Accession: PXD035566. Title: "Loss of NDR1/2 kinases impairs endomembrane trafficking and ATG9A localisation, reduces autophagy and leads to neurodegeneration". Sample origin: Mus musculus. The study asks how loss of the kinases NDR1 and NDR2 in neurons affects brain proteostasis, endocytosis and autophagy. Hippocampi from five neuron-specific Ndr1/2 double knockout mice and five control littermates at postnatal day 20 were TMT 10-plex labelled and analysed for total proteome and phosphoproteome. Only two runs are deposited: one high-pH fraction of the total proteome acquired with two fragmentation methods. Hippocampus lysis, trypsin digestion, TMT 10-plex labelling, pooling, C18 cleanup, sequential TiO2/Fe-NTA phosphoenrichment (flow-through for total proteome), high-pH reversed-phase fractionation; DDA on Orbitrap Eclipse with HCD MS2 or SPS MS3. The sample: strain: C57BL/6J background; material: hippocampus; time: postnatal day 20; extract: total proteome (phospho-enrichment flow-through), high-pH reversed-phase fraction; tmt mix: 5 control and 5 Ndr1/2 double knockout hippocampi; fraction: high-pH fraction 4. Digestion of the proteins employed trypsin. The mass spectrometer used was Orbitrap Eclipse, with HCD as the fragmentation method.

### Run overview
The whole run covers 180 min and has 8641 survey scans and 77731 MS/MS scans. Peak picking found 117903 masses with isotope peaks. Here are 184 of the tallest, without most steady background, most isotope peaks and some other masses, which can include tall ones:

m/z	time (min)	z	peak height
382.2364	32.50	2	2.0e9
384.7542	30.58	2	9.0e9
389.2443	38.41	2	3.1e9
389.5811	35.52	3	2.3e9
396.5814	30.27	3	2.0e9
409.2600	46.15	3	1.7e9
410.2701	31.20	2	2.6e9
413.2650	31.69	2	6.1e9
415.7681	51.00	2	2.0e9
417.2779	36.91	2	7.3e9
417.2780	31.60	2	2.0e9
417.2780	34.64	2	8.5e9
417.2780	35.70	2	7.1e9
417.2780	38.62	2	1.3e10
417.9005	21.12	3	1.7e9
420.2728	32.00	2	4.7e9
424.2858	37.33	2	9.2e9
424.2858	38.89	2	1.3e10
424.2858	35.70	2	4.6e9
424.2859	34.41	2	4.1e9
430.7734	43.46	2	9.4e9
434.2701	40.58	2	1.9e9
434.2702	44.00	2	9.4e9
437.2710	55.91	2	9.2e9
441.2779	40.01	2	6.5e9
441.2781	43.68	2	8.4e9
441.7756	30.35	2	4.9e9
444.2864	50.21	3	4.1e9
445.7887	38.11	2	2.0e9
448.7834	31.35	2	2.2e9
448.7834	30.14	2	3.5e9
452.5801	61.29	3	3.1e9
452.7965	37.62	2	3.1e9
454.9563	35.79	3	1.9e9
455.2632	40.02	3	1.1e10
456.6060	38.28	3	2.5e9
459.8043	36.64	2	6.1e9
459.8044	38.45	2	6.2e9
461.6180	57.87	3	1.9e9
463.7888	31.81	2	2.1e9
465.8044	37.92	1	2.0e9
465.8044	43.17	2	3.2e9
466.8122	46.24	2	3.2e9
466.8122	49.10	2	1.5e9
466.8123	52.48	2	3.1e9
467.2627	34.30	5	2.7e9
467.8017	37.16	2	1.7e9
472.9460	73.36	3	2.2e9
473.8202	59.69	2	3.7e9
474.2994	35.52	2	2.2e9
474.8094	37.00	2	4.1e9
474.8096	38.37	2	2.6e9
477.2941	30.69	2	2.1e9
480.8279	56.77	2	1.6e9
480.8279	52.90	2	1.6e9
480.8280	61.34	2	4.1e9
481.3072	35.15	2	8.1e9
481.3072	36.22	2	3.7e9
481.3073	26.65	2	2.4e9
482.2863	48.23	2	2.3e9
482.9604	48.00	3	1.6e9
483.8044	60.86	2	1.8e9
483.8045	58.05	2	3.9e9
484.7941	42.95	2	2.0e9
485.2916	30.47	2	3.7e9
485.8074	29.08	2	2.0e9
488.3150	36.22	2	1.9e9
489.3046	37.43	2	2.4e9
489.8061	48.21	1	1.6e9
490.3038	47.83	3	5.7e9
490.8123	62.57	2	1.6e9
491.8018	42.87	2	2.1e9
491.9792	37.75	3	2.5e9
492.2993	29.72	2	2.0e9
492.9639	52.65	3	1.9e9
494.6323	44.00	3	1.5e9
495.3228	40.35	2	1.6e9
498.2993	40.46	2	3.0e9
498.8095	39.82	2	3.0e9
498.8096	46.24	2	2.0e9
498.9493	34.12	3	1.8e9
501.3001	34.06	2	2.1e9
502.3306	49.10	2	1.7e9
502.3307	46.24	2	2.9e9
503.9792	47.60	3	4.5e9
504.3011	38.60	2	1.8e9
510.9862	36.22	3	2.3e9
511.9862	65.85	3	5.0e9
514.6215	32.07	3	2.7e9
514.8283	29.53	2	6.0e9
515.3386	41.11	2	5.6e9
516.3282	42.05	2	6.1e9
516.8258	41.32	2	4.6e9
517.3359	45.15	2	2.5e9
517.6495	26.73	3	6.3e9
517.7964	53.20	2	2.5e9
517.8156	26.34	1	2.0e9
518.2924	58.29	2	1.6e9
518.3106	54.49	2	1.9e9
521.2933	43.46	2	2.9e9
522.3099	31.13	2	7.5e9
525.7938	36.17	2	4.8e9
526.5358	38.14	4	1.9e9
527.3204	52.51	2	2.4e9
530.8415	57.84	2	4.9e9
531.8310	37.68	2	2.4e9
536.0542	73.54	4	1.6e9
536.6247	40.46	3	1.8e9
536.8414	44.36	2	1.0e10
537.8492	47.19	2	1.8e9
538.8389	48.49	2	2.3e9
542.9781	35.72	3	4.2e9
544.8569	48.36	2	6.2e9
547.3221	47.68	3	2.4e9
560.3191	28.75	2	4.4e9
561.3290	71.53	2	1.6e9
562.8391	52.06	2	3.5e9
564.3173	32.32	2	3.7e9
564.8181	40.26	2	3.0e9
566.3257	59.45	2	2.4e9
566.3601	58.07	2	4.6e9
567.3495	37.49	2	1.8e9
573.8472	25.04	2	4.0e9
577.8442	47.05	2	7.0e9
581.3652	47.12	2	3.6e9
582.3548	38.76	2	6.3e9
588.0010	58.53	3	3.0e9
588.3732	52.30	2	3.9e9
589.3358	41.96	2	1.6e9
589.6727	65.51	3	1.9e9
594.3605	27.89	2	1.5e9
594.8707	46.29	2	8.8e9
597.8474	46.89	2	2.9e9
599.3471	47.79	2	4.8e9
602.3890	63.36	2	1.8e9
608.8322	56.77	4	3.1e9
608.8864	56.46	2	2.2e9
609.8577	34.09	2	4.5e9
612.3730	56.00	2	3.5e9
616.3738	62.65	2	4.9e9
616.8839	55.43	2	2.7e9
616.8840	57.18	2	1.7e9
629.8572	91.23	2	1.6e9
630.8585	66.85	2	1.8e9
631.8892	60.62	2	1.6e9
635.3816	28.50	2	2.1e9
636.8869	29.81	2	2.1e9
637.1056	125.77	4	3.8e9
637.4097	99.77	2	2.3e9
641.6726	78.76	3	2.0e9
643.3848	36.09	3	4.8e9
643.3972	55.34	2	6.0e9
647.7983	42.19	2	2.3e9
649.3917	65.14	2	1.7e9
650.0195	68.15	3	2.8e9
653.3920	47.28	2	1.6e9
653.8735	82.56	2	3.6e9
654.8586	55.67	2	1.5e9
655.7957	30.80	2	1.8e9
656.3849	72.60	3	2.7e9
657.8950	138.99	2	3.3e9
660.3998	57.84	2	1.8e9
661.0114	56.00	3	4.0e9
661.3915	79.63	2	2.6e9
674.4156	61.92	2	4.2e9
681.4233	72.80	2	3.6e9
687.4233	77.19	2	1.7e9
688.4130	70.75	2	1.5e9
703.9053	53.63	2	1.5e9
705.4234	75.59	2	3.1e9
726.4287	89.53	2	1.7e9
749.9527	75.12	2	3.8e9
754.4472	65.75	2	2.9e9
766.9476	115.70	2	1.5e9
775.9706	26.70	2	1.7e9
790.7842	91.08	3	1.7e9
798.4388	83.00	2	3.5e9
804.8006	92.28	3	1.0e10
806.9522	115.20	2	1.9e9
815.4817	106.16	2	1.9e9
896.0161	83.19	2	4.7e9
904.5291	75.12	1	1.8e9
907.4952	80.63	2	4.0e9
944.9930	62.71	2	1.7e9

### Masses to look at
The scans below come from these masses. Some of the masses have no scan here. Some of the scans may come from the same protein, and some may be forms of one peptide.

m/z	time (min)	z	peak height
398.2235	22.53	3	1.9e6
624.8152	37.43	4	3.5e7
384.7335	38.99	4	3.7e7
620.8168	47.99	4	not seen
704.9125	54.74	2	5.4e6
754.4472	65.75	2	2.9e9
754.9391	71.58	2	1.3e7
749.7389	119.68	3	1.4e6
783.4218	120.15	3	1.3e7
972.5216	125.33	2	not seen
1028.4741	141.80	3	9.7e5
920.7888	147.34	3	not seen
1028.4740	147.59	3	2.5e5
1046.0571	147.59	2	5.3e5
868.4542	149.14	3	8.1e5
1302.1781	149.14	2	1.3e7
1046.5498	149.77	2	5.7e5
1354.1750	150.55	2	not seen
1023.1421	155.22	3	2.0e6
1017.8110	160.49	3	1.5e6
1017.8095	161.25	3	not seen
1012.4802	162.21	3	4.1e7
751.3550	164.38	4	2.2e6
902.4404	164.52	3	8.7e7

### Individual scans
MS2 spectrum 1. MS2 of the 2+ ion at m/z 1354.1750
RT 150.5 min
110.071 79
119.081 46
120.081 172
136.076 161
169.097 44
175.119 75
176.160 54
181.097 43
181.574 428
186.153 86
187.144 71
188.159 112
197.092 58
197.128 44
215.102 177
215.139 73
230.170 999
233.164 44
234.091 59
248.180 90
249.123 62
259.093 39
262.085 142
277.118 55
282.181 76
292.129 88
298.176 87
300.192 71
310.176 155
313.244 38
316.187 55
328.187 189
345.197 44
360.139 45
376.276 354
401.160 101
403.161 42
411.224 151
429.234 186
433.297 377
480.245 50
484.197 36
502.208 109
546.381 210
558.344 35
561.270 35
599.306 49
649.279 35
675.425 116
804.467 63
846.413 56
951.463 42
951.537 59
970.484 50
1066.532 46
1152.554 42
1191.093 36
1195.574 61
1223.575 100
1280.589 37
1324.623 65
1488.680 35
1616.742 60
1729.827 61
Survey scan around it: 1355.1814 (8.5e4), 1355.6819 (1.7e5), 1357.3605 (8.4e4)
Labelled peaks: 376.276 y1 | 433.297 y2 | 546.381 y3 | 675.425 y4 | 804.467 y5 | 951.537 y6 | 215.102 b2 | 328.187 b3 | 429.234 b4 | 846.413 b7 | 1223.575 b10 | 197.092 b2-H2O | 310.176 b3-H2O | 411.224 b4-H2O | 300.192 a3 | 1195.574 a10 | 298.176 internal TIT-H2O | 316.187 internal TIT | 360.139 internal TEE | 120.081 imm F | 136.076 imm Y | 230.170 whole tag
Interpretation: (ac)-ATITC(cam)TRFTEEYQLFEELGK(tmt) (0.99)

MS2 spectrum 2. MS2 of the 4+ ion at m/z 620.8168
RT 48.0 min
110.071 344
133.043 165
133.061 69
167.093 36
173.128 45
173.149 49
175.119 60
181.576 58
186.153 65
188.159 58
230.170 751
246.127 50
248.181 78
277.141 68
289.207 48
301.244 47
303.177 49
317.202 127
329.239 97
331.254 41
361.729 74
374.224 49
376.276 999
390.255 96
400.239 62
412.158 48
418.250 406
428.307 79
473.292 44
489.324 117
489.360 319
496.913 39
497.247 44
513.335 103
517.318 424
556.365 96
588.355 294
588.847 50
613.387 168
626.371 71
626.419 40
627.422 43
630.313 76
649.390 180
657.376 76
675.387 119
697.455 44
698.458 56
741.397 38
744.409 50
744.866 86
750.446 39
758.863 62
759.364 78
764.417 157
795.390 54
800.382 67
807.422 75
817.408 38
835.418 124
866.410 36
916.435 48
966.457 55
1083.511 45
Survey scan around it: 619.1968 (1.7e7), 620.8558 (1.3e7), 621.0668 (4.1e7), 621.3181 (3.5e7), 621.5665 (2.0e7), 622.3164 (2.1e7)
Labelled peaks: 376.276 y1 | 489.360 y2 | 649.390 y3 | 764.417 y4 | 317.202 b1 | 418.250 b2 | 517.318 b3 | 588.355 b4 | 675.387 b5 | 835.418 b6 | 966.457 b7 | 630.313 b9^2 | 758.863 b11^2 | 916.435 b14^2 | 400.239 b2-H2O | 657.376 b5-H2O | 817.408 b6-H2O | 800.382 b12-H2O^2 | 289.207 a1 | 390.255 a2 | 489.324 a3 | 807.422 a6 | 110.071 imm H | 133.043 imm C(cam) | 230.170 whole tag | 759.364 b11^2 13C
Interpretation: (tmt)-STVASC(cam)MHRQETVDC(cam)LK(tmt) (0.99)
Likely interfering peptide: (tmt)-VVQGHQQLDSYK(tmt) (3+, m/z 620.68): 428.307 b2 | 556.365 b3 | 613.387 b4 | 626.371 y3 | 741.397 y4 | 750.446 b5

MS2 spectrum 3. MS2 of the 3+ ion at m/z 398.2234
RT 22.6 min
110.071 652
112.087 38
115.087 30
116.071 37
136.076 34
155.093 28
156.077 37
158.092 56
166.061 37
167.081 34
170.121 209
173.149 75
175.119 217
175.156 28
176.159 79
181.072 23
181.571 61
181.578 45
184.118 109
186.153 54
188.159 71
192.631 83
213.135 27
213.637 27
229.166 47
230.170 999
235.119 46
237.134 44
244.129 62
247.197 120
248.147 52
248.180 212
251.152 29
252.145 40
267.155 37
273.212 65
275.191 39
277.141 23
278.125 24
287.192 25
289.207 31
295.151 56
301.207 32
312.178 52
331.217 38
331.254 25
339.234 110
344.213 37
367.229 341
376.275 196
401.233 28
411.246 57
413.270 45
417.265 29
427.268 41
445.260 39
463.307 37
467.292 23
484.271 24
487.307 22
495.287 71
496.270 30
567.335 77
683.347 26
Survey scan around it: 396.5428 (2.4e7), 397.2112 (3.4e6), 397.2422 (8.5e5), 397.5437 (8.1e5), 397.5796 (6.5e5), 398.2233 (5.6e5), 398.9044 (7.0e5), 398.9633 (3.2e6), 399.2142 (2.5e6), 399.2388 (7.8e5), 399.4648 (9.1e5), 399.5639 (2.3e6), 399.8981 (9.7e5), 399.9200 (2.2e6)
Labelled peaks: 175.119 y1 | 312.178 y2 | 411.246 y3 | 567.335 y5 | 367.229 b1 | 184.118 b1^2 | 495.287 b2 | 248.147 b2^2 | 683.347 b4 | 158.092 y1-NH3 | 295.151 y2-NH3 | 339.234 a1 | 467.292 a2 | 110.071 imm H | 112.087 imm R-NH3 | 230.170 whole tag
Interpretation: (tmt)-HQMGVVHR (0.99)

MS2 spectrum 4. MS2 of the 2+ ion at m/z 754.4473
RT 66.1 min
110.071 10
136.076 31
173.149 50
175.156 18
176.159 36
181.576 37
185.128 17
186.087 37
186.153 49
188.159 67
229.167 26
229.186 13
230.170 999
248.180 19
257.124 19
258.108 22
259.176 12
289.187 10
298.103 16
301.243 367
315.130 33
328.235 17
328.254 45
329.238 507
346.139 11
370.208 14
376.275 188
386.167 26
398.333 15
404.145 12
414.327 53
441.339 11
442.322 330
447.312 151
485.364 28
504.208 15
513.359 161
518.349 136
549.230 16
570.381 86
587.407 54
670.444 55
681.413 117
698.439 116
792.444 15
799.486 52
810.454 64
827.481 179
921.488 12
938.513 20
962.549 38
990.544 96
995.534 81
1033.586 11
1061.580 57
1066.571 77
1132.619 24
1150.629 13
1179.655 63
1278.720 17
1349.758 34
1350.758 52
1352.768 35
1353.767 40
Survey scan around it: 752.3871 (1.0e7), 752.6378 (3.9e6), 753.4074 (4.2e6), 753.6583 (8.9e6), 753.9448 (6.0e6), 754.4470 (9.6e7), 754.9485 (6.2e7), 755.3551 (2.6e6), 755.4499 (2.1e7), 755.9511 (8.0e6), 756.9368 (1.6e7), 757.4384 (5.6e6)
Labelled peaks: 376.275 y1 | 447.312 y2 | 518.349 y3 | 681.413 y4 | 810.454 y5 | 938.513 y6 | 995.534 y7 | 1066.571 y8 | 1179.655 y9 | 329.238 b1 | 442.322 b2 | 513.359 b3 | 570.381 b4 | 698.439 b5 | 827.481 b6 | 990.544 b7 | 1061.580 b8 | 1132.619 b9 | 792.444 y5-H2O | 921.488 y6-NH3 | 301.243 a1 | 414.327 a2 | 485.364 a3 | 670.444 a5 | 799.486 a6 | 962.549 a7 | 1033.586 a8 | 185.128 internal LA | 186.087 internal GQ | 257.124 internal AGQ | 258.108 internal QE | 315.130 internal GQE | 370.208 internal LAGQ | 386.167 internal AGQE | 136.076 imm Y | 230.170 whole tag
Interpretation: (tmt)-VLAGQEYAAK(tmt) (0.99)

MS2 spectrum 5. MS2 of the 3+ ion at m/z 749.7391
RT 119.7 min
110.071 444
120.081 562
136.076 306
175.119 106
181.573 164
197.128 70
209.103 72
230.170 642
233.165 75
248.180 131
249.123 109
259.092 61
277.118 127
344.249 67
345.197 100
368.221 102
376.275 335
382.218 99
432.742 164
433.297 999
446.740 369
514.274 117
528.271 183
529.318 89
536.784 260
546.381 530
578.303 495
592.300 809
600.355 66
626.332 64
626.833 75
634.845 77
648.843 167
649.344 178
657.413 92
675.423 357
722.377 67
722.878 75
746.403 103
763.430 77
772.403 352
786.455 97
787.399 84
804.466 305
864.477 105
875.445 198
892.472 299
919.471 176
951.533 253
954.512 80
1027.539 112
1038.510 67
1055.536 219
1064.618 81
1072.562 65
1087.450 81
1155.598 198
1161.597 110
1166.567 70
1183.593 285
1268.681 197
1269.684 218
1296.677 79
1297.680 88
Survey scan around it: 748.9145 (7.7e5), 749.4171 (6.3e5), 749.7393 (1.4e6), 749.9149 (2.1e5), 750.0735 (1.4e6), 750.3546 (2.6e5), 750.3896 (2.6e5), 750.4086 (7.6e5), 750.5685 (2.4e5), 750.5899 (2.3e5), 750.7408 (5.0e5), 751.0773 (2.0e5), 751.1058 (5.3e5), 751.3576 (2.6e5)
Compared with scan 1, the neutral mass is about 460.14 Da lighter. The peaks in common include scan 1's y1, y2, y3, y4, y5 and y6. Shifted by that mass: scan 1's b10 to 763.430 (b4 here).
Labelled peaks: 376.275 y1 | 433.297 y2 | 546.381 y3 | 675.423 y4 | 804.466 y5 | 951.533 y6 | 1064.618 y7 | 763.430 b4 | 382.218 b4^2 | 892.472 b5 | 446.740 b5^2 | 1055.536 b6 | 528.271 b6^2 | 1183.593 b7 | 592.300 b7^2 | 1296.677 b8 | 648.843 b8^2 | 722.377 b9^2 | 657.413 y4-H2O | 786.455 y5-H2O | 746.403 b4-NH3 | 875.445 b5-NH3 | 1038.510 b6-NH3 | 1166.567 b7-NH3 | 864.477 a5 | 1027.539 a6 | 1155.598 a7 | 1268.681 a8 | 249.123 internal FT | 259.092 internal EE | 277.118 internal FE | 120.081 imm F | 136.076 imm Y | 230.170 whole tag | 649.344 b8^2 13C | 722.878 b9^2 13C | 1269.684 a8 13C | 1297.680 b8 13C
Interpretation: (tmt)-RFTEEYQLFEELGK(tmt) (0.99)

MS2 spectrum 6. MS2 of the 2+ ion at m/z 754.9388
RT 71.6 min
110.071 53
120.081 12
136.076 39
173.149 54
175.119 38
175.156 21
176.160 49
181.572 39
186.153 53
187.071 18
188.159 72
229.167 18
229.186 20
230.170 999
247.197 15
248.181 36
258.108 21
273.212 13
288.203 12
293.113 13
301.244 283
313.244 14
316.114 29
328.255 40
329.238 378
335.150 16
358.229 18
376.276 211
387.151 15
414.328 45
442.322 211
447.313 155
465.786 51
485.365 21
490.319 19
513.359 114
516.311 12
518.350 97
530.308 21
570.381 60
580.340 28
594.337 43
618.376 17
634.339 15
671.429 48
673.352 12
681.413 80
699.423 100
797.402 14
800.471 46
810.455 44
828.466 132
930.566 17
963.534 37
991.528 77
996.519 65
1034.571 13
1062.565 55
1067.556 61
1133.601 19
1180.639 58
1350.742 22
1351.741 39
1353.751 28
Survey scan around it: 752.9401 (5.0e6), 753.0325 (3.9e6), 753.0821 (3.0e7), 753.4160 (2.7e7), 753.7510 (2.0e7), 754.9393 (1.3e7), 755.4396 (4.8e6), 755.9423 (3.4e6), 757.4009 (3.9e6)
Compared with scan 4, this peptide measures about 0.98 Da heavier. The peaks in common include scan 4's b2, b3, b4, y1, y2, y3, y4 and y5. Shifted by that mass: that scan's b5 to 699.423, b6 to 828.466, b7 to 991.528, b8 to 1062.565, b9 to 1133.601.
Labelled peaks: 376.276 y1 | 447.313 y2 | 518.350 y3 | 681.413 y4 | 810.455 y5 | 996.519 y7 | 1067.556 y8 | 1180.639 y9 | 329.238 b1 | 442.322 b2 | 513.359 b3 | 570.381 b4 | 699.423 b5 | 828.466 b6 | 991.528 b7 | 1062.565 b8 | 1133.601 b9 | 301.244 a1 | 414.328 a2 | 485.365 a3 | 671.429 a5 | 800.471 a6 | 963.534 a7 | 1034.571 a8 | 187.071 internal GQ(deam) | 258.108 internal AGQ(deam) | 293.113 internal EY | 316.114 internal GQ(deam)E | 387.151 internal AGQ(deam)E | 136.076 imm Y | 230.170 whole tag
Interpretation: (tmt)-VLAGQ(deam)EYAAK(tmt) (0.99)

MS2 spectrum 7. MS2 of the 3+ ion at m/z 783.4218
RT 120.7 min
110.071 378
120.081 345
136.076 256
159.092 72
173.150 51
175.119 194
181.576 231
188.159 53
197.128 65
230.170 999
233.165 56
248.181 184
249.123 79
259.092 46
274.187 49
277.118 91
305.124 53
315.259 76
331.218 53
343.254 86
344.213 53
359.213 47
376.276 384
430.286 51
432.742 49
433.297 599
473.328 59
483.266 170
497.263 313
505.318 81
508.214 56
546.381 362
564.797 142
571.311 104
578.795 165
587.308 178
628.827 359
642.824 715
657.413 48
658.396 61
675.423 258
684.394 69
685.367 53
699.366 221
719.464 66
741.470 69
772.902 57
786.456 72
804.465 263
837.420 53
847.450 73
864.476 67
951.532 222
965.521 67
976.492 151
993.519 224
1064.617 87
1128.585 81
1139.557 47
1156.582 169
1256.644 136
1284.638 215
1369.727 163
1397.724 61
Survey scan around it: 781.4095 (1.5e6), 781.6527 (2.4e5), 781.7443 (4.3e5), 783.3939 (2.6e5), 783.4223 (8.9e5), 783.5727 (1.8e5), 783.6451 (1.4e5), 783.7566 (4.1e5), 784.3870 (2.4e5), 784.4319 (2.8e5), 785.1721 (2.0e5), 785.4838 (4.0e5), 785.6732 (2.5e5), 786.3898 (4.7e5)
Relative to scan 5, the neutral mass is about 101.05 Da heavier. Recurring here: that scan's y1, y2, y3, y4, y5, y6 and y7. Moved by the same mass, divided by the ion's charge: scan 5's b4 to 864.476 (b5 here), b4^2 to 432.742 (b5^2 here), b5 to 993.519 (b6 here), b5^2 to 497.263 (b6^2 here), b6 to 1156.582 (b7 here).
Labelled peaks: 376.276 y1 | 433.297 y2 | 546.381 y3 | 675.423 y4 | 804.465 y5 | 951.532 y6 | 1064.617 y7 | 331.218 b1 | 864.476 b5 | 432.742 b5^2 | 993.519 b6 | 497.263 b6^2 | 1156.582 b7 | 578.795 b7^2 | 1284.638 b8 | 642.824 b8^2 | 1397.724 b9 | 699.366 b9^2 | 772.902 b10^2 | 837.420 b11^2 | 657.413 y4-H2O | 658.396 y4-NH3 | 786.456 y5-H2O | 359.213 b4-H2O^2 | 847.450 b5-NH3 | 976.492 b6-NH3 | 1139.557 b7-NH3 | 965.521 a6 | 1128.585 a7 | 1256.644 a8 | 1369.727 a9 | 249.123 internal FT | 259.092 internal EE | 277.118 internal FE | 120.081 imm F | 136.076 imm Y | 230.170 whole tag
Interpretation: (tmt)-TRFTEEYQLFEELGK(tmt) (0.99)

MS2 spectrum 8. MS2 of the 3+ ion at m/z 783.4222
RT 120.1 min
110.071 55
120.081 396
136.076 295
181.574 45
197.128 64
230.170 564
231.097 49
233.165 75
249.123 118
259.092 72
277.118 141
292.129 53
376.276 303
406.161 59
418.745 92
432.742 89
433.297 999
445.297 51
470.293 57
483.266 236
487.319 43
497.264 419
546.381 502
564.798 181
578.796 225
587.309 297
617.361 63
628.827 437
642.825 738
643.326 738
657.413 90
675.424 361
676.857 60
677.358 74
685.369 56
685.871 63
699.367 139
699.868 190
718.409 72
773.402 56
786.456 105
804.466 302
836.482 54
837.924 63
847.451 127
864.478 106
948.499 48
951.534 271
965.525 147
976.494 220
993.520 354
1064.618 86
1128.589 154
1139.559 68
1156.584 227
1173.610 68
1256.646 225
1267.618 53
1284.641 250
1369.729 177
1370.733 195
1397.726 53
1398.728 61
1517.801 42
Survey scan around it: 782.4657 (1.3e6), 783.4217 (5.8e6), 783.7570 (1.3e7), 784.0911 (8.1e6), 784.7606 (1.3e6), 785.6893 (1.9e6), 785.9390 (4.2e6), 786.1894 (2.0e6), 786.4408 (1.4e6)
The same precursor as scan 7. The peaks in common include scan 7's b9^2, y1, y2, y3, y4, y5, y6 and y7.
Labelled peaks: 376.276 y1 | 433.297 y2 | 546.381 y3 | 675.424 y4 | 804.466 y5 | 951.534 y6 | 1064.618 y7 | 487.319 b2 | 864.478 b5 | 432.742 b5^2 | 993.520 b6 | 497.264 b6^2 | 1156.584 b7 | 578.796 b7^2 | 1284.641 b8 | 642.825 b8^2 | 1397.726 b9 | 699.367 b9^2 | 657.413 y4-H2O | 786.456 y5-H2O | 470.293 b2-NH3 | 617.361 b3-NH3 | 718.409 b4-NH3 | 847.451 b5-NH3 | 976.494 b6-NH3 | 1139.559 b7-NH3 | 1267.618 b8-NH3 | 836.482 a5 | 965.525 a6 | 1128.589 a7 | 1256.646 a8 | 1369.729 a9 | 231.097 internal TE | 249.123 internal FT | 259.092 internal EE | 277.118 internal FE | 292.129 internal YQ | 406.161 internal FEE | 120.081 imm F | 136.076 imm Y | 230.170 whole tag | 643.326 b8^2 13C | 699.868 b9^2 13C | 1370.733 a9 13C | 1398.728 b9 13C
Interpretation: (tmt)-TRFTEEYQLFEELGK(tmt) (0.99)

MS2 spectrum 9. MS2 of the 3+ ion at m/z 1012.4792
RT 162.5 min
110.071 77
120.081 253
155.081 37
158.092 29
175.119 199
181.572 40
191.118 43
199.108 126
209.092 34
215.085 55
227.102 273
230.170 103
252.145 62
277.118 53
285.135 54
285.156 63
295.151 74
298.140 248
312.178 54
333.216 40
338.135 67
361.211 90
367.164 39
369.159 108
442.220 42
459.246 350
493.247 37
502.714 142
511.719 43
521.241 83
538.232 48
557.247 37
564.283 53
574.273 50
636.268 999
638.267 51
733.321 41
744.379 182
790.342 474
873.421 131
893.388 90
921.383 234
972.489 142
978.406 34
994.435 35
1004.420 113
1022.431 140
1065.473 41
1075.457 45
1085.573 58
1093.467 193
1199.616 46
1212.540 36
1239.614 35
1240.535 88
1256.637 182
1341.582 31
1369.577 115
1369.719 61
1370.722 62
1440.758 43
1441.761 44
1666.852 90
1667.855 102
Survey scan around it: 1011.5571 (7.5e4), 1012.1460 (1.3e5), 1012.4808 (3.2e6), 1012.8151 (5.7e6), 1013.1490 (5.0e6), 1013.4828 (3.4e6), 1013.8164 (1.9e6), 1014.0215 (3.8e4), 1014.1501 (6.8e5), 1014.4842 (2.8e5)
Labelled peaks: 175.119 y1 | 312.178 y2 | 459.246 y3 | 574.273 y4 | 744.379 y6 | 873.421 y7 | 972.489 y8 | 1085.573 y9 | 1199.616 y10 | 1256.637 y11 | 1369.719 y12 | 1440.758 y13 | 1666.852 y15 | 361.211 b1 | 521.241 b2 | 636.268 b3 | 733.321 b4 | 790.342 b5 | 921.383 b6 | 1022.431 b7 | 1093.467 b8 | 1240.535 b9 | 1369.577 b10 | 158.092 y1-NH3 | 295.151 y2-NH3 | 442.220 y3-NH3 | 557.247 y4-NH3 | 1239.614 y11-NH3 | 1004.420 b7-H2O | 1075.457 b8-H2O | 333.216 a1 | 493.247 a2 | 893.388 a6 | 994.435 a7 | 1065.473 a8 | 1212.540 a9 | 1341.582 a10 | 155.081 internal PG | 199.108 internal EP-CO | 209.092 internal EP-H2O | 227.102 internal EP | 277.118 internal FE | 285.135 internal FH | 285.156 internal LGN | 298.140 internal PEA | 110.071 imm H | 120.081 imm F | 230.170 whole tag | 1370.722 y12 13C | 1441.761 y13 13C | 1667.855 y15 13C
Interpretation: (tmt)-MC(cam)DPGMTAFEPEALGNLVEGLDFHR (0.99)

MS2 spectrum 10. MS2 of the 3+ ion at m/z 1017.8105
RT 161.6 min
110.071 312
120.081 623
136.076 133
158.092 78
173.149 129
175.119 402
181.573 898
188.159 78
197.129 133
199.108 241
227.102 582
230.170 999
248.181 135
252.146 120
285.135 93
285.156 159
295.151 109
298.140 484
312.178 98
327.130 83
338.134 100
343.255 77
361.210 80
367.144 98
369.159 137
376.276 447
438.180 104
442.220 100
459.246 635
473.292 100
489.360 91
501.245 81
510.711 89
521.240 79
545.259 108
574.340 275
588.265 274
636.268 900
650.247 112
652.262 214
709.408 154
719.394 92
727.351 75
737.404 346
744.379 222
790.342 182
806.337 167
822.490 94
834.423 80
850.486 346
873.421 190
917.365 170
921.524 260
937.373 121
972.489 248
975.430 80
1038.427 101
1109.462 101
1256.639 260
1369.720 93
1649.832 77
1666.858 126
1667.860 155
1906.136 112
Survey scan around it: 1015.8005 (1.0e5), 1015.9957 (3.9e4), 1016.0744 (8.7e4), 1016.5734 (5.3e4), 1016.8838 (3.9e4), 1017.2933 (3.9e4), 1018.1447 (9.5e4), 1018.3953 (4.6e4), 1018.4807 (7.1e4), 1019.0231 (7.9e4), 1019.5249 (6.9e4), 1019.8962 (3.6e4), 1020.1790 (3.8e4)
Relative to scan 9, the neutral mass is about 15.99 Da heavier. Recurring here: scan 9's y2, y3, y6, y7, y8, y11, y12 and y15. Shifted by that mass: scan 9's b6 to 937.373, b7 to 1038.427, b8 to 1109.462.
Labelled peaks: 175.119 y1 | 312.178 y2 | 459.246 y3 | 744.379 y6 | 873.421 y7 | 972.489 y8 | 1256.639 y11 | 1369.720 y12 | 1666.858 y15 | 361.210 b1 | 521.240 b2 | 636.268 b3 | 790.342 b5 | 937.373 b6 | 1038.427 b7 | 1109.462 b8 | 158.092 y1-NH3 | 295.151 y2-NH3 | 442.220 y3-NH3 | 727.351 y6-NH3 | 1649.832 y15-NH3 | 285.156 internal LGN | 298.140 internal PEA | 110.071 imm H | 120.081 imm F | 230.170 whole tag | 1667.860 y15 13C
Interpretation: (tmt)-MC(cam)DPGM(ox)TAFEPEALGNLVEGLDFHR (0.99)

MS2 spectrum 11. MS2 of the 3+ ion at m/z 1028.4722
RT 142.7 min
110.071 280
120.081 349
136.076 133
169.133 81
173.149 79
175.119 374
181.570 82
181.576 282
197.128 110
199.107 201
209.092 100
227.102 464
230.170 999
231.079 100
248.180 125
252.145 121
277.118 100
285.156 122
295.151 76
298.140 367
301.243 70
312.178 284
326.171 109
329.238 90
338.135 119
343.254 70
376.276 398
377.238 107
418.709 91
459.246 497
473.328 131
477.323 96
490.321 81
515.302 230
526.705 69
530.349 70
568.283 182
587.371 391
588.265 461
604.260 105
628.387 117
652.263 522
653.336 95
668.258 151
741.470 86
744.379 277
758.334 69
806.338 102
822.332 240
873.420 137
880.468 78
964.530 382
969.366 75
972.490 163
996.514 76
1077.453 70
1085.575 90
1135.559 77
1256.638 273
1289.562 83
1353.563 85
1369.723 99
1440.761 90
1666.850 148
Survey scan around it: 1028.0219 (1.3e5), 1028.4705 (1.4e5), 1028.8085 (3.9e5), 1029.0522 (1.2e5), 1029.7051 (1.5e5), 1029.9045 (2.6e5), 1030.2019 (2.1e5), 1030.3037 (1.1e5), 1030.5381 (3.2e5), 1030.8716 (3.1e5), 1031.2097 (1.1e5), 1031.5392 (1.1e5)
Relative to scan 10, this peptide measures about 31.99 Da heavier. Recurring here: that scan's y2, y3, y6, y7, y8, y11, y12 and y15. Shifted by that mass: scan 10's b3 to 668.258, b5 to 822.332, b6 to 969.366.
Labelled peaks: 175.119 y1 | 312.178 y2 | 459.246 y3 | 744.379 y6 | 873.420 y7 | 972.490 y8 | 1085.575 y9 | 1256.638 y11 | 1369.723 y12 | 1440.761 y13 | 1666.850 y15 | 668.258 b3 | 822.332 b5 | 969.366 b6 | 295.151 y2-NH3 | 1077.453 b8-CH4SO | 1353.563 b10-CH4SO | 285.156 internal LGN | 298.140 internal PEA | 110.071 imm H | 120.081 imm F | 230.170 whole tag
Interpretation: (tmt)-M(diox)C(cam)DPGM(ox)TAFEPEALGNLVEGLDFHR (0.85) or something unlisted (0.15)

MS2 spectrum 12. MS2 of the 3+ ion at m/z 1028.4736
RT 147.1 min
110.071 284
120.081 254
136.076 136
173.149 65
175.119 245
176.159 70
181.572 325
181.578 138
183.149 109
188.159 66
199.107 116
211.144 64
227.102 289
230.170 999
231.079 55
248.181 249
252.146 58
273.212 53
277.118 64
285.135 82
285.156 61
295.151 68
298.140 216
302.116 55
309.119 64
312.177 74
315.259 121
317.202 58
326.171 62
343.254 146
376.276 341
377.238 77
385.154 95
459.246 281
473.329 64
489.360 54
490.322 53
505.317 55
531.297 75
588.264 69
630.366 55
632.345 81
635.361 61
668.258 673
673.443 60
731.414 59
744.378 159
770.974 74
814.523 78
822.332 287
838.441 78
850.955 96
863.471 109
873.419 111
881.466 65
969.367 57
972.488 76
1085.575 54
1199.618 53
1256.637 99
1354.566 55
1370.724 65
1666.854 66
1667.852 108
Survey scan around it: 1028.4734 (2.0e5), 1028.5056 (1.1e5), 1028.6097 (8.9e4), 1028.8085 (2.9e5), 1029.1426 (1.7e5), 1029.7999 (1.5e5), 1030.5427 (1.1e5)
The same precursor as scan 11, but 4 min later. Recurring here: that scan's y2, y3, y6, y7, y8, y9, y11 and y15.
Labelled peaks: 175.119 y1 | 312.177 y2 | 459.246 y3 | 744.378 y6 | 873.419 y7 | 972.488 y8 | 1085.575 y9 | 1199.618 y10 | 1256.637 y11 | 1666.854 y15 | 668.258 b3 | 822.332 b5 | 969.367 b6 | 295.151 y2-NH3 | 285.156 internal LGN | 298.140 internal PEA | 302.116 internal PGM(ox) | 110.071 imm H | 120.081 imm F | 230.170 whole tag | 1667.852 y15 13C
Interpretation: (tmt)-M(diox)C(cam)DPGM(ox)TAFEPEALGNLVEGLDFHR (0.80) or (tmt)-M(diox)C(cam)DP(ox)GMTAFEPEALGNLVEGLDFHR (0.05)
The peaks do not settle the modification site.

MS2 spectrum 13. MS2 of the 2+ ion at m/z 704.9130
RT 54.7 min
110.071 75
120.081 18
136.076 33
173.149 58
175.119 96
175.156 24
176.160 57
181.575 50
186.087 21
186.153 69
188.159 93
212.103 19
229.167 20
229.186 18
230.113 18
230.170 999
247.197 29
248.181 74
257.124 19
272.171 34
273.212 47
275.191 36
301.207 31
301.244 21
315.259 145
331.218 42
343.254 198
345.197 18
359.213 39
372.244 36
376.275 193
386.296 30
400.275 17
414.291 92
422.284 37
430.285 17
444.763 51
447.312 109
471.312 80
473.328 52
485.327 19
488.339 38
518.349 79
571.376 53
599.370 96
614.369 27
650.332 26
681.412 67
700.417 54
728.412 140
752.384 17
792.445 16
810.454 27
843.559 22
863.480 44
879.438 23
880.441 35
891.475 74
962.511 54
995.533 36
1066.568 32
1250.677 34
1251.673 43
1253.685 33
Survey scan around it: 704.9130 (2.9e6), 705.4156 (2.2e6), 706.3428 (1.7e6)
Relative to scan 4, this peptide measures about 99.07 Da lighter. The peaks in common include scan 4's y1, y2, y3, y4, y5, y7 and y8. Shifted by that mass: scan 4's b2 to 343.254 (b1 here), b3 to 414.291 (b2 here), b4 to 471.312 (b3 here), b5 to 599.370 (b4 here), b6 to 728.412 (b5 here).
Labelled peaks: 376.275 y1 | 447.312 y2 | 518.349 y3 | 681.412 y4 | 810.454 y5 | 995.533 y7 | 1066.568 y8 | 343.254 b1 | 414.291 b2 | 471.312 b3 | 599.370 b4 | 728.412 b5 | 891.475 b6 | 962.511 b7 | 430.285 y2-NH3 | 792.445 y5-H2O | 315.259 a1 | 386.296 a2 | 571.376 a4 | 700.417 a5 | 863.480 a6 | 257.124 internal AGQ | 136.076 imm Y | 230.170 whole tag
Interpretation: (tmt)-LAGQEYAAK(tmt) (0.99)

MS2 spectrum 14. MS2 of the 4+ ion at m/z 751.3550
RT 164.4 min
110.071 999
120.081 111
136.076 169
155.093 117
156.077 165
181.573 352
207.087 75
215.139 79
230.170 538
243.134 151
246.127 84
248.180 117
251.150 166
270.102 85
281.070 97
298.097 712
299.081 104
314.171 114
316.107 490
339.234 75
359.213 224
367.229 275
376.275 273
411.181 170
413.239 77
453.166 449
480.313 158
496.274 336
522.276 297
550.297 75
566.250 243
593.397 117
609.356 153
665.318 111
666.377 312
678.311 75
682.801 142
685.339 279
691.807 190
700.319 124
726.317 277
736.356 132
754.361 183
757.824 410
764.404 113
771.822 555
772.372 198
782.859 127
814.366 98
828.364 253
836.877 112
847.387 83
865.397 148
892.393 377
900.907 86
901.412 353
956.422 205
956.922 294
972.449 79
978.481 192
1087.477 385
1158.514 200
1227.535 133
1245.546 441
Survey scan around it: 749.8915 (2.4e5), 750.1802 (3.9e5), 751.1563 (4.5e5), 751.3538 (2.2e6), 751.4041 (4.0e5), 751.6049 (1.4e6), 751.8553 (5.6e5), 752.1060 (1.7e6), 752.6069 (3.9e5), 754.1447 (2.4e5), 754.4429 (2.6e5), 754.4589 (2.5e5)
Labelled peaks: 156.077 y1 | 316.107 y2 | 453.166 y3 | 566.250 y4 | 665.318 y5 | 736.356 y6 | 246.127 y6^3 | 865.397 y7 | 978.481 y8 | 359.213 b1 | 522.276 b2 | 685.339 b3 | 772.372 b4 | 901.412 b5 | 972.449 b6 | 1087.477 b7 | 1158.514 b8 | 1245.546 b9 | 691.807 b10^2 | 771.822 b11^2 | 828.364 b12^2 | 892.393 b13^2 | 956.422 b14^2 | 298.097 y2-H2O | 847.387 y7-H2O | 754.361 b4-H2O | 1227.535 b9-H2O | 682.801 b10-H2O^2 | 215.139 internal LE-CO | 243.134 internal LE | 251.150 internal LH | 314.171 internal LEA | 411.181 internal HC(cam)I | 413.239 internal LEAV | 110.071 imm H | 136.076 imm Y | 230.170 whole tag | 956.922 b14^2 13C
Interpretation: (tmt)-EYYSEADASHC(cam)IQQILEAVLHC(cam)H (0.99)

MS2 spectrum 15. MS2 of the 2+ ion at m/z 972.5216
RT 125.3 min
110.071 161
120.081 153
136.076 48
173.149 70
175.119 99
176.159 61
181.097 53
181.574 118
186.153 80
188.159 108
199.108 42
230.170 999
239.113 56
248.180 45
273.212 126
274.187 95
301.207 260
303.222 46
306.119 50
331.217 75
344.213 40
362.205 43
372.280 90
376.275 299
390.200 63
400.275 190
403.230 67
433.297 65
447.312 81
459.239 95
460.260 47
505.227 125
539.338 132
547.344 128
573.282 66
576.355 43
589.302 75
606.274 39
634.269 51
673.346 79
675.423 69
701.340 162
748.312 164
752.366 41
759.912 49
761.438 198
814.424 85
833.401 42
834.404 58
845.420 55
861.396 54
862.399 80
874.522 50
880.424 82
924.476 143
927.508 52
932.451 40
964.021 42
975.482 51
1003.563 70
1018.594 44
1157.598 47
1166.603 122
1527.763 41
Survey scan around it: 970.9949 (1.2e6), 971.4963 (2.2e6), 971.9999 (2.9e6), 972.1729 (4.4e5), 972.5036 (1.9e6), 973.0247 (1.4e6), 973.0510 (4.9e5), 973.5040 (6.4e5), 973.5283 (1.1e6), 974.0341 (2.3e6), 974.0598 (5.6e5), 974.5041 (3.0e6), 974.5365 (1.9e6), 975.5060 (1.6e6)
Relative to scan 5, this peptide measures about 303.17 Da lighter. Recurring here: that scan's y1, y2 and y4. Moved by the same mass: scan 5's b4 to 460.260 (b2 here), b5 to 589.302 (b3 here), b6 to 752.366 (b4 here), b7 to 880.424 (b5 here).
Labelled peaks: 376.275 y1 | 433.297 y2 | 675.423 y4 | 331.217 b1 | 460.260 b2 | 589.302 b3 | 752.366 b4 | 880.424 b5 | 303.222 a1 | 120.081 imm F | 136.076 imm Y | 230.170 whole tag
Interpretation: (tmt)-TEEYQLFEELGK(tmt) (0.95)

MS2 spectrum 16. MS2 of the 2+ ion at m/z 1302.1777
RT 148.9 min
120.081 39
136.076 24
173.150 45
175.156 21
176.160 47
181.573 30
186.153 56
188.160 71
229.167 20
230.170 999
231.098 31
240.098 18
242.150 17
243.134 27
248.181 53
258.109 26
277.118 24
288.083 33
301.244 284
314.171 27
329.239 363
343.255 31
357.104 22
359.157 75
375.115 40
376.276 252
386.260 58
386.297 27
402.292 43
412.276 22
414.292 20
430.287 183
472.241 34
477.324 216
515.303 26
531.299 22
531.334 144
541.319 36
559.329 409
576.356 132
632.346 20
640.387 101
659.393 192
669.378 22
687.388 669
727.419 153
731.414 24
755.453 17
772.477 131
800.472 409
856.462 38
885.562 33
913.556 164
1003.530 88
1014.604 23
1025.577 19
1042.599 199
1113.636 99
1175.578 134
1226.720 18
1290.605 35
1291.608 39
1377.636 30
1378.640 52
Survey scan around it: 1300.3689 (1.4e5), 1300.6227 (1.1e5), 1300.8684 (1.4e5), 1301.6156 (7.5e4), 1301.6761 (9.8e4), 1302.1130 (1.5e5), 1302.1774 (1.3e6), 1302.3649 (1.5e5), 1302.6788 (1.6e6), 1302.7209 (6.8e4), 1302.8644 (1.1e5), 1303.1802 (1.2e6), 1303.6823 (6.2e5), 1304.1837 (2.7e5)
Labelled peaks: 376.276 y1 | 477.324 y2 | 640.387 y3 | 727.419 y4 | 856.462 y5 | 1003.530 y6 | 1175.578 y8 | 1290.605 y9 | 1377.636 y10 | 329.239 b1 | 430.287 b2 | 559.329 b3 | 687.388 b4 | 800.472 b5 | 913.556 b6 | 1042.599 b7 | 1113.636 b8 | 1226.720 b9 | 412.276 b2-H2O | 541.319 b3-H2O | 669.378 b4-H2O | 1025.577 b7-NH3 | 301.244 a1 | 402.292 a2 | 531.334 a3 | 659.393 a4 | 772.477 a5 | 885.562 a6 | 1014.604 a7 | 231.098 internal TE | 240.098 internal EQ-H2O | 242.150 internal QL | 243.134 internal IE | 258.109 internal EQ | 277.118 internal FE | 288.083 internal N(deam)GD | 314.171 internal IEA | 359.157 internal TEQ | 375.115 internal SN(deam)GD | 472.241 internal TEQL | 120.081 imm F | 136.076 imm Y | 230.170 whole tag | 1291.608 y9 13C
Interpretation: (tmt)-VTEQLIEAISN(deam)GDFESYTK(tmt) (0.99)

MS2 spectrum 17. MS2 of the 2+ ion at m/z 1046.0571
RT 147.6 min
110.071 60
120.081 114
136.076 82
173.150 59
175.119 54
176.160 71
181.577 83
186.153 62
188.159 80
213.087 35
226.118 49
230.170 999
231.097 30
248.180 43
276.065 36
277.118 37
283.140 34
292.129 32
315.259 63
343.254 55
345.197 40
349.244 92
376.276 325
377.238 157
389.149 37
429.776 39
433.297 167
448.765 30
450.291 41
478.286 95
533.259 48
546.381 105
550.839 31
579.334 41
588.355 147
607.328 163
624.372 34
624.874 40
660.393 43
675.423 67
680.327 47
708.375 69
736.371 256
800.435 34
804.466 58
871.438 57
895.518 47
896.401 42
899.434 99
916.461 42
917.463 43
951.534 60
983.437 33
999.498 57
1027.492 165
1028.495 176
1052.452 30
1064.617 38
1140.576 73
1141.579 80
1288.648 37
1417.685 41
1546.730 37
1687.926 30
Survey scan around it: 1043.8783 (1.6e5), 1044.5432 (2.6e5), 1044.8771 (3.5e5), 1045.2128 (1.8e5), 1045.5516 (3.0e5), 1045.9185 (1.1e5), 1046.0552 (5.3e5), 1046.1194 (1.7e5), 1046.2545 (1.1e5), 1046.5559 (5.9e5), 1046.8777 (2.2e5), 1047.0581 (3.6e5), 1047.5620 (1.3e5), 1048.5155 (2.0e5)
Against scan 15, the neutral mass is about 147.07 Da heavier. The peaks in common include that scan's y1, y2 and y4. Shifted by that mass: that scan's b1 to 478.286 (b2 here), b2 to 607.328 (b3 here), b3 to 736.371 (b4 here), b4 to 899.434 (b5 here), b5 to 1027.492 (b6 here).
Labelled peaks: 376.276 y1 | 433.297 y2 | 546.381 y3 | 675.423 y4 | 804.466 y5 | 951.534 y6 | 1064.617 y7 | 377.238 b1 | 478.286 b2 | 607.328 b3 | 736.371 b4 | 899.434 b5 | 1027.492 b6 | 1140.576 b7 | 349.244 a1 | 450.291 a2 | 579.334 a3 | 708.375 a4 | 871.438 a5 | 999.498 a6 | 213.087 internal TE-H2O | 231.097 internal TE | 277.118 internal FE | 292.129 internal YQ | 120.081 imm F | 136.076 imm Y | 230.170 whole tag | 1028.495 b6 13C | 1141.579 b7 13C
Interpretation: (tmt)-FTEEYQLFEELGK(tmt) (0.99)

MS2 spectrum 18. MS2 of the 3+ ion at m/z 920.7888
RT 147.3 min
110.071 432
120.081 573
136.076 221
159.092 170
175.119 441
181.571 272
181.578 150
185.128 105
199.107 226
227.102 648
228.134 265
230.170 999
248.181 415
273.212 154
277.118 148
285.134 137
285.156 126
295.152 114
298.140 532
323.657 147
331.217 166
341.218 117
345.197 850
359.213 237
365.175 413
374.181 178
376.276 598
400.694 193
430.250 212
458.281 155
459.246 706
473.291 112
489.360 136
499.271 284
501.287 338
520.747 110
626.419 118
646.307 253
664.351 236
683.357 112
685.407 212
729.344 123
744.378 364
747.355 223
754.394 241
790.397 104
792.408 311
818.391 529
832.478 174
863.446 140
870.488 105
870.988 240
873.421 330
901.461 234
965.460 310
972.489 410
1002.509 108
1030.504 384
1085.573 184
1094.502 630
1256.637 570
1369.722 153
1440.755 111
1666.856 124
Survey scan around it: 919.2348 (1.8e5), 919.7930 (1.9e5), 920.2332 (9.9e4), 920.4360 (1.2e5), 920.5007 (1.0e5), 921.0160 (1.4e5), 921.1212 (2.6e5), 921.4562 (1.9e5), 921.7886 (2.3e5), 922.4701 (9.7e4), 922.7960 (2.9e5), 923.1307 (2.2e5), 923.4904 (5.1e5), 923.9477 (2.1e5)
Against scan 10, this peptide measures about 291.07 Da lighter. The peaks in common include scan 10's y1, y3, y6, y7, y8, y11, y12 and y15. Shifted by that mass: that scan's b3 to 345.197 (b1 here), b5 to 499.271 (b3 here), b6 to 646.307 (b4 here), b7 to 747.355 (b5 here), b8 to 818.391 (b6 here).
Labelled peaks: 175.119 y1 | 459.246 y3 | 744.378 y6 | 873.421 y7 | 972.489 y8 | 1085.573 y9 | 1256.637 y11 | 1369.722 y12 | 1440.755 y13 | 1666.856 y15 | 345.197 b1 | 499.271 b3 | 646.307 b4 | 747.355 b5 | 818.391 b6 | 965.460 b7 | 1094.502 b8 | 295.152 y2-NH3 | 683.357 b5-CH4SO | 729.344 b5-H2O | 754.394 b6-CH4SO | 901.461 b7-CH4SO | 1030.504 b8-CH4SO | 790.397 a6 | 185.128 internal AL | 199.107 internal EP-CO | 227.102 internal EP | 228.134 internal NL | 277.118 internal FE | 285.134 internal FH | 285.156 internal LGN | 298.140 internal PEA | 110.071 imm H | 120.081 imm F | 230.170 whole tag
Interpretation: (tmt)-DPGM(ox)TAFEPEALGNLVEGLDFHR (0.98)

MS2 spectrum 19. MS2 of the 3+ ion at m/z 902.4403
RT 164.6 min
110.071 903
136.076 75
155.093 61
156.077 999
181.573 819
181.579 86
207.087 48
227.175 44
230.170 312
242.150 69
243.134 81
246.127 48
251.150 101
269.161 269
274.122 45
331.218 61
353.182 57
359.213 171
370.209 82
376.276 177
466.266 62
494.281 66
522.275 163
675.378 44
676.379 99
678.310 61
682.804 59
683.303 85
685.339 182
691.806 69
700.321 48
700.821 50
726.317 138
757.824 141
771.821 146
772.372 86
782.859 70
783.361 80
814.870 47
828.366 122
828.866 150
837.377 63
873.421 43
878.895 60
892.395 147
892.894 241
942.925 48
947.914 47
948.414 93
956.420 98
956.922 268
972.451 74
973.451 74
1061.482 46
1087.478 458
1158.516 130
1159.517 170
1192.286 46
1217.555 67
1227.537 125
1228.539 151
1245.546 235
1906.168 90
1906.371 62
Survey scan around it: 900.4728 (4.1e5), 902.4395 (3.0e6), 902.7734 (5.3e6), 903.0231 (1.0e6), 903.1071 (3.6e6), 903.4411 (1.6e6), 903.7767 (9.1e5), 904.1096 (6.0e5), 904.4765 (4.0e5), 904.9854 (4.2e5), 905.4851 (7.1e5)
Against scan 14, this peptide measures about 297.09 Da lighter. The peaks in common include that scan's b8, b9, b10^2, b11^2, b12^2, b13^2, b14^2 and y1. Moved by the same mass: that scan's y4 to 269.161 (y2 here).
Labelled peaks: 156.077 y1 | 269.161 y2 | 359.213 b1 | 522.275 b2 | 685.339 b3 | 772.372 b4 | 972.451 b6 | 1087.478 b7 | 1158.516 b8 | 1245.546 b9 | 691.806 b10^2 | 771.821 b11^2 | 828.366 b12^2 | 892.395 b13^2 | 956.420 b14^2 | 251.150 y2-H2O | 1227.537 b9-H2O | 682.804 b10-H2O^2 | 947.914 b14-NH3^2 | 331.218 a1 | 494.281 a2 | 1217.555 a9 | 227.175 internal IL | 242.150 internal IQ | 243.134 internal LE | 246.127 internal C(cam)I-CO | 274.122 internal C(cam)I | 370.209 internal IQQ | 110.071 imm H | 136.076 imm Y | 230.170 whole tag | 683.303 b10-H2O^2 13C | 828.866 b12^2 13C | 892.894 b13^2 13C | 948.414 b14-NH3^2 13C | 973.451 b6 13C | 1159.517 b8 13C | 1228.539 b9-H2O 13C
Interpretation: (tmt)-EYYSEADASHC(cam)IQQILEAVLH (0.99)

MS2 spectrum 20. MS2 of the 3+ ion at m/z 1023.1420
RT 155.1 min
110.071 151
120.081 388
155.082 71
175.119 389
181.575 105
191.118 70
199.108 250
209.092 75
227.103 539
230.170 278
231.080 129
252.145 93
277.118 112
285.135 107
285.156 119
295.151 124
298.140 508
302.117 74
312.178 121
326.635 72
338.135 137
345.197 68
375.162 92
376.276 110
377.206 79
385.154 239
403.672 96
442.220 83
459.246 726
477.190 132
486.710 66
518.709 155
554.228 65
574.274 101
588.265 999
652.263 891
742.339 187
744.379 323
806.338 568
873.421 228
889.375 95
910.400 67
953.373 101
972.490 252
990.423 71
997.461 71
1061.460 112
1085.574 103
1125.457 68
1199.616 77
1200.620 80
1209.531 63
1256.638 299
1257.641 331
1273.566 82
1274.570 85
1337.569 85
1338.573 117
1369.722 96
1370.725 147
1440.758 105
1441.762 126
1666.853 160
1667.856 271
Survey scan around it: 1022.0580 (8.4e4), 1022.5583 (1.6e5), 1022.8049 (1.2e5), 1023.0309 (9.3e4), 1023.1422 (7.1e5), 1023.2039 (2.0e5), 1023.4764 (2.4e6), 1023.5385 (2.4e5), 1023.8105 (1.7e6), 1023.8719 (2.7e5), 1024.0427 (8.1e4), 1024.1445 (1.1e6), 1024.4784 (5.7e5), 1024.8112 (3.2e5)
Against scan 10, this peptide measures about 15.99 Da heavier. Shared peaks include that scan's y2, y3, y6, y7, y8, y11, y12 and y15. Shifted by that mass: that scan's b1 to 377.206, b3 to 652.263, b5 to 806.338, b6 to 953.373, b8 to 1125.457.
Labelled peaks: 175.119 y1 | 312.178 y2 | 459.246 y3 | 574.274 y4 | 744.379 y6 | 873.421 y7 | 972.490 y8 | 1085.574 y9 | 1199.616 y10 | 1256.638 y11 | 1369.722 y12 | 1440.758 y13 | 1666.853 y15 | 377.206 b1 | 652.263 b3 | 806.338 b5 | 953.373 b6 | 1125.457 b8 | 295.151 y2-NH3 | 442.220 y3-NH3 | 588.265 b3-CH4SO | 742.339 b5-CH4SO | 889.375 b6-CH4SO | 990.423 b7-CH4SO | 1061.460 b8-CH4SO | 1337.569 b10-CH4SO | 155.082 internal PG | 199.108 internal EP-CO | 209.092 internal EP-H2O | 227.103 internal EP | 277.118 internal FE | 285.135 internal FH | 285.156 internal LGN | 298.140 internal PEA | 302.117 internal PGM(ox) | 110.071 imm H | 120.081 imm F | 230.170 whole tag | 1200.620 y10 13C | 1257.641 y11 13C | 1338.573 b10-CH4SO 13C | 1370.725 y12 13C | 1441.762 y13 13C | 1667.856 y15 13C
Interpretation: (tmt)-M(ox)C(cam)DPGM(ox)TAFEPEALGNLVEGLDFHR (0.99)

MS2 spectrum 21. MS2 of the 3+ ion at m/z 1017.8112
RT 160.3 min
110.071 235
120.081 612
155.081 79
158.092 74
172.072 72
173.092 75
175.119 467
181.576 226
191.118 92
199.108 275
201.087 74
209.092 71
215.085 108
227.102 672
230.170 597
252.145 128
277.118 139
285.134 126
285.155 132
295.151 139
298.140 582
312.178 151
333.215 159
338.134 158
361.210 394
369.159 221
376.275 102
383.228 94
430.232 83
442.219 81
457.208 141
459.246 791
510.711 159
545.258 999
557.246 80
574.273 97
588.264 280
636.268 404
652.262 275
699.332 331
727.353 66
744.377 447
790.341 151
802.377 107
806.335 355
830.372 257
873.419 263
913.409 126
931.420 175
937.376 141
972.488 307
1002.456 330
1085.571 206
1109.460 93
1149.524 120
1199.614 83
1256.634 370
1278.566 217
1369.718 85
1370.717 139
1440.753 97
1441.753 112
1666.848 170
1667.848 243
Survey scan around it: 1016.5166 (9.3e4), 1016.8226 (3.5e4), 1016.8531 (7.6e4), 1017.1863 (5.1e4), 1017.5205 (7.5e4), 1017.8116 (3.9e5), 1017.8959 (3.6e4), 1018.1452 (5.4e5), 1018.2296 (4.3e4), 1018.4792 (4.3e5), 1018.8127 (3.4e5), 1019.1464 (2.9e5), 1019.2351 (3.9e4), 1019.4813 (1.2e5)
The same precursor as scan 10. Recurring here: that scan's y2, y3, y6, y7, y8, y11, y12 and y15.
Labelled peaks: 175.119 y1 | 312.178 y2 | 459.246 y3 | 574.273 y4 | 744.377 y6 | 873.419 y7 | 972.488 y8 | 1085.571 y9 | 1199.614 y10 | 1256.634 y11 | 1369.718 y12 | 1440.753 y13 | 1666.848 y15 | 361.210 b1 | 636.268 b3 | 790.341 b5 | 937.376 b6 | 1109.460 b8 | 158.092 y1-NH3 | 295.151 y2-NH3 | 442.219 y3-NH3 | 557.246 y4-NH3 | 727.353 y6-NH3 | 333.215 a1 | 155.081 internal PG | 172.072 internal GN | 173.092 internal TA | 199.108 internal EP-CO | 201.087 internal EA | 209.092 internal EP-H2O | 227.102 internal EP | 277.118 internal FE | 285.134 internal FH | 285.155 internal LGN | 298.140 internal PEA | 110.071 imm H | 120.081 imm F | 230.170 whole tag | 1370.717 y12 13C | 1441.753 y13 13C | 1667.848 y15 13C
Interpretation: (tmt)-MC(cam)DPGM(ox)TAFEPEALGNLVEGLDFHR (0.99)

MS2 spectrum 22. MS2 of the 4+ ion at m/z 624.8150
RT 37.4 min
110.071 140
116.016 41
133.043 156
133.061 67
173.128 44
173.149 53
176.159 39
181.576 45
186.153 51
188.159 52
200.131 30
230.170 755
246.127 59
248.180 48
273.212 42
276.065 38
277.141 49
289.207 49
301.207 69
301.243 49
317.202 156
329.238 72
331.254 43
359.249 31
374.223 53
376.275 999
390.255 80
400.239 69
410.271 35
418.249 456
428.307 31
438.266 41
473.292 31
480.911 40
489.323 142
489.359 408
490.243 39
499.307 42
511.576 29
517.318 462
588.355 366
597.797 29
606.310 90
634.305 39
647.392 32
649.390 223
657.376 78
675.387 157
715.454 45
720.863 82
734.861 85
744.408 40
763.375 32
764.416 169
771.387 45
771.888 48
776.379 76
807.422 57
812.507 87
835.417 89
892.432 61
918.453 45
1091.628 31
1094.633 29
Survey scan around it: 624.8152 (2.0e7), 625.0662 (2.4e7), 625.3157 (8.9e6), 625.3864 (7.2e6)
Relative to scan 2, the neutral mass is about 15.99 Da heavier. Recurring here: scan 2's b3, b4, b5, b6, y1, y2, y3 and y4.
Labelled peaks: 376.275 y1 | 489.359 y2 | 649.390 y3 | 764.416 y4 | 317.202 b1 | 418.249 b2 | 517.318 b3 | 588.355 b4 | 675.387 b5 | 835.417 b6 | 511.576 b11^3 | 359.249 y1-NH3 | 400.239 b2-H2O | 499.307 b3-H2O | 657.376 b5-H2O | 918.453 b7-CH4SO | 289.207 a1 | 390.255 a2 | 489.323 a3 | 647.392 a5 | 807.422 a6 | 276.065 internal DC(cam) | 110.071 imm H | 133.043 imm C(cam) | 230.170 whole tag
Interpretation: (tmt)-STVASC(cam)M(ox)HRQETVDC(cam)LK(tmt) (0.99)

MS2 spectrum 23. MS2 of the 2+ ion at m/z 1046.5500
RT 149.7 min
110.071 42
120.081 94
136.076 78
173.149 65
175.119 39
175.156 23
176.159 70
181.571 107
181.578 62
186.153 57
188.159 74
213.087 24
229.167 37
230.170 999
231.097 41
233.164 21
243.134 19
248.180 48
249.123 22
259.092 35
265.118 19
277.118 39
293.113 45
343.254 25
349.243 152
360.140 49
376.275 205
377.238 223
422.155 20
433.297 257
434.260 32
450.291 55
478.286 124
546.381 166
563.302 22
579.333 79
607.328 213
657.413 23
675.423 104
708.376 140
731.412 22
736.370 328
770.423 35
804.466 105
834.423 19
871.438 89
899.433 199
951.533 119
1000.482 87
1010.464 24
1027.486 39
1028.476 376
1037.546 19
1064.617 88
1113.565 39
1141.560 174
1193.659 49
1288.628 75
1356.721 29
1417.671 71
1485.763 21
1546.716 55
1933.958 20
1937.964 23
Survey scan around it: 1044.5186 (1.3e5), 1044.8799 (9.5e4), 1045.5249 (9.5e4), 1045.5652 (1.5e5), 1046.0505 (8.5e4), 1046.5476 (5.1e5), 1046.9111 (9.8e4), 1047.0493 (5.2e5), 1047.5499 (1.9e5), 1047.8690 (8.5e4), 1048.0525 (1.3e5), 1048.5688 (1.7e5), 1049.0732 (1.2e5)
Compared with scan 17, this peptide measures about 0.99 Da heavier. The peaks in common include scan 17's b5, y1, y2, y3, y4, y5, y6 and y7. Moved by the same mass: scan 17's b6 to 1028.476, b7 to 1141.560.
Labelled peaks: 376.275 y1 | 433.297 y2 | 546.381 y3 | 675.423 y4 | 804.466 y5 | 951.533 y6 | 1064.617 y7 | 1193.659 y8 | 1356.721 y9 | 1485.763 y10 | 377.238 b1 | 478.286 b2 | 607.328 b3 | 736.370 b4 | 899.433 b5 | 1028.476 b6 | 1141.560 b7 | 1288.628 b8 | 1417.671 b9 | 1546.716 b10 | 657.413 y4-H2O | 1010.464 b6-H2O | 349.243 a1 | 450.291 a2 | 579.333 a3 | 708.376 a4 | 871.438 a5 | 1000.482 a6 | 1113.565 a7 | 1037.546 parent-H2O^2 | 213.087 internal TE-H2O | 231.097 internal TE | 243.134 internal Q(deam)L | 249.123 internal FE-CO | 259.092 internal EE | 265.118 internal EY-CO | 277.118 internal FE | 293.113 internal EY | 360.140 internal TEE | 422.155 internal EEY | 120.081 imm F | 136.076 imm Y | 230.170 whole tag
Interpretation: (tmt)-FTEEYQ(deam)LFEELGK(tmt) (0.99)

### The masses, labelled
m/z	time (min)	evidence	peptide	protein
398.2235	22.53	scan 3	(tmt)-HQMGVVHR	Camk2a (or a close relative)
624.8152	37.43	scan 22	(tmt)-STVASC(cam)M(ox)HRQETVDC(cam)LK(tmt)	Camk2a
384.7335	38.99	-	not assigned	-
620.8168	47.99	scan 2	(tmt)-STVASC(cam)MHRQETVDC(cam)LK(tmt)	Camk2a
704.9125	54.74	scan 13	(tmt)-LAGQEYAAK(tmt)	Camk2a
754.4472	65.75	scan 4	(tmt)-VLAGQEYAAK(tmt)	Camk2a
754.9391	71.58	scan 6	(tmt)-VLAGQ(deam)EYAAK(tmt)	Camk2a
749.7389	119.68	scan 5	(tmt)-RFTEEYQLFEELGK(tmt)	Camk2a
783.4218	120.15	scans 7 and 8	(tmt)-TRFTEEYQLFEELGK(tmt)	Camk2a
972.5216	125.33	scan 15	(tmt)-TEEYQLFEELGK(tmt)	Camk2a
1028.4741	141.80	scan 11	(tmt)-M(diox)C(cam)DPGM(ox)TAFEPEALGNLVEGLDFHR	Camk2a
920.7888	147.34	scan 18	(tmt)-DPGM(ox)TAFEPEALGNLVEGLDFHR	Camk2a
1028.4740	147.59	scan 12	(tmt)-M(diox)C(cam)DPGM(ox)TAFEPEALGNLVEGLDFHR (site uncertain)	Camk2a
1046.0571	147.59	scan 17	(tmt)-FTEEYQLFEELGK(tmt)	Camk2a
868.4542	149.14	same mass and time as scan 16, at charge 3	(tmt)-VTEQLIEAISN(deam)GDFESYTK(tmt)	Camk2a
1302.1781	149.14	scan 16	(tmt)-VTEQLIEAISN(deam)GDFESYTK(tmt)	Camk2a
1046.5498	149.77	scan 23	(tmt)-FTEEYQ(deam)LFEELGK(tmt)	Camk2a
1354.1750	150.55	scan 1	(ac)-ATITC(cam)TRFTEEYQLFEELGK(tmt)	Camk2a
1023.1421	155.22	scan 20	(tmt)-M(ox)C(cam)DPGM(ox)TAFEPEALGNLVEGLDFHR	Camk2a
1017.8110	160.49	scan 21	(tmt)-MC(cam)DPGM(ox)TAFEPEALGNLVEGLDFHR	Camk2a
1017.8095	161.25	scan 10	(tmt)-MC(cam)DPGM(ox)TAFEPEALGNLVEGLDFHR	Camk2a
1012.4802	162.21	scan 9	(tmt)-MC(cam)DPGMTAFEPEALGNLVEGLDFHR	Camk2a
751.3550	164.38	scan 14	(tmt)-EYYSEADASHC(cam)IQQILEAVLHC(cam)H	Camk2a (or a close relative)
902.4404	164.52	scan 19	(tmt)-EYYSEADASHC(cam)IQQILEAVLH	Camk2a (or a close relative)

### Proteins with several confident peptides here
- Scans 1, 2, 3, 4, 5, 6, 7, 8, 9, 10, 11, 12, 13, 14, 15, 16, 17, 18, 19, 20, 21, 22 and 23: 14 peptides of Calcium/calmodulin-dependent protein kinase type II subunit alpha (Camk2a, P11798). These scans cover residues 2-21, 33-42, 105-134, 275-291 and 353-396 of its 478 residues. 3 of the peptides could also come from a close relative.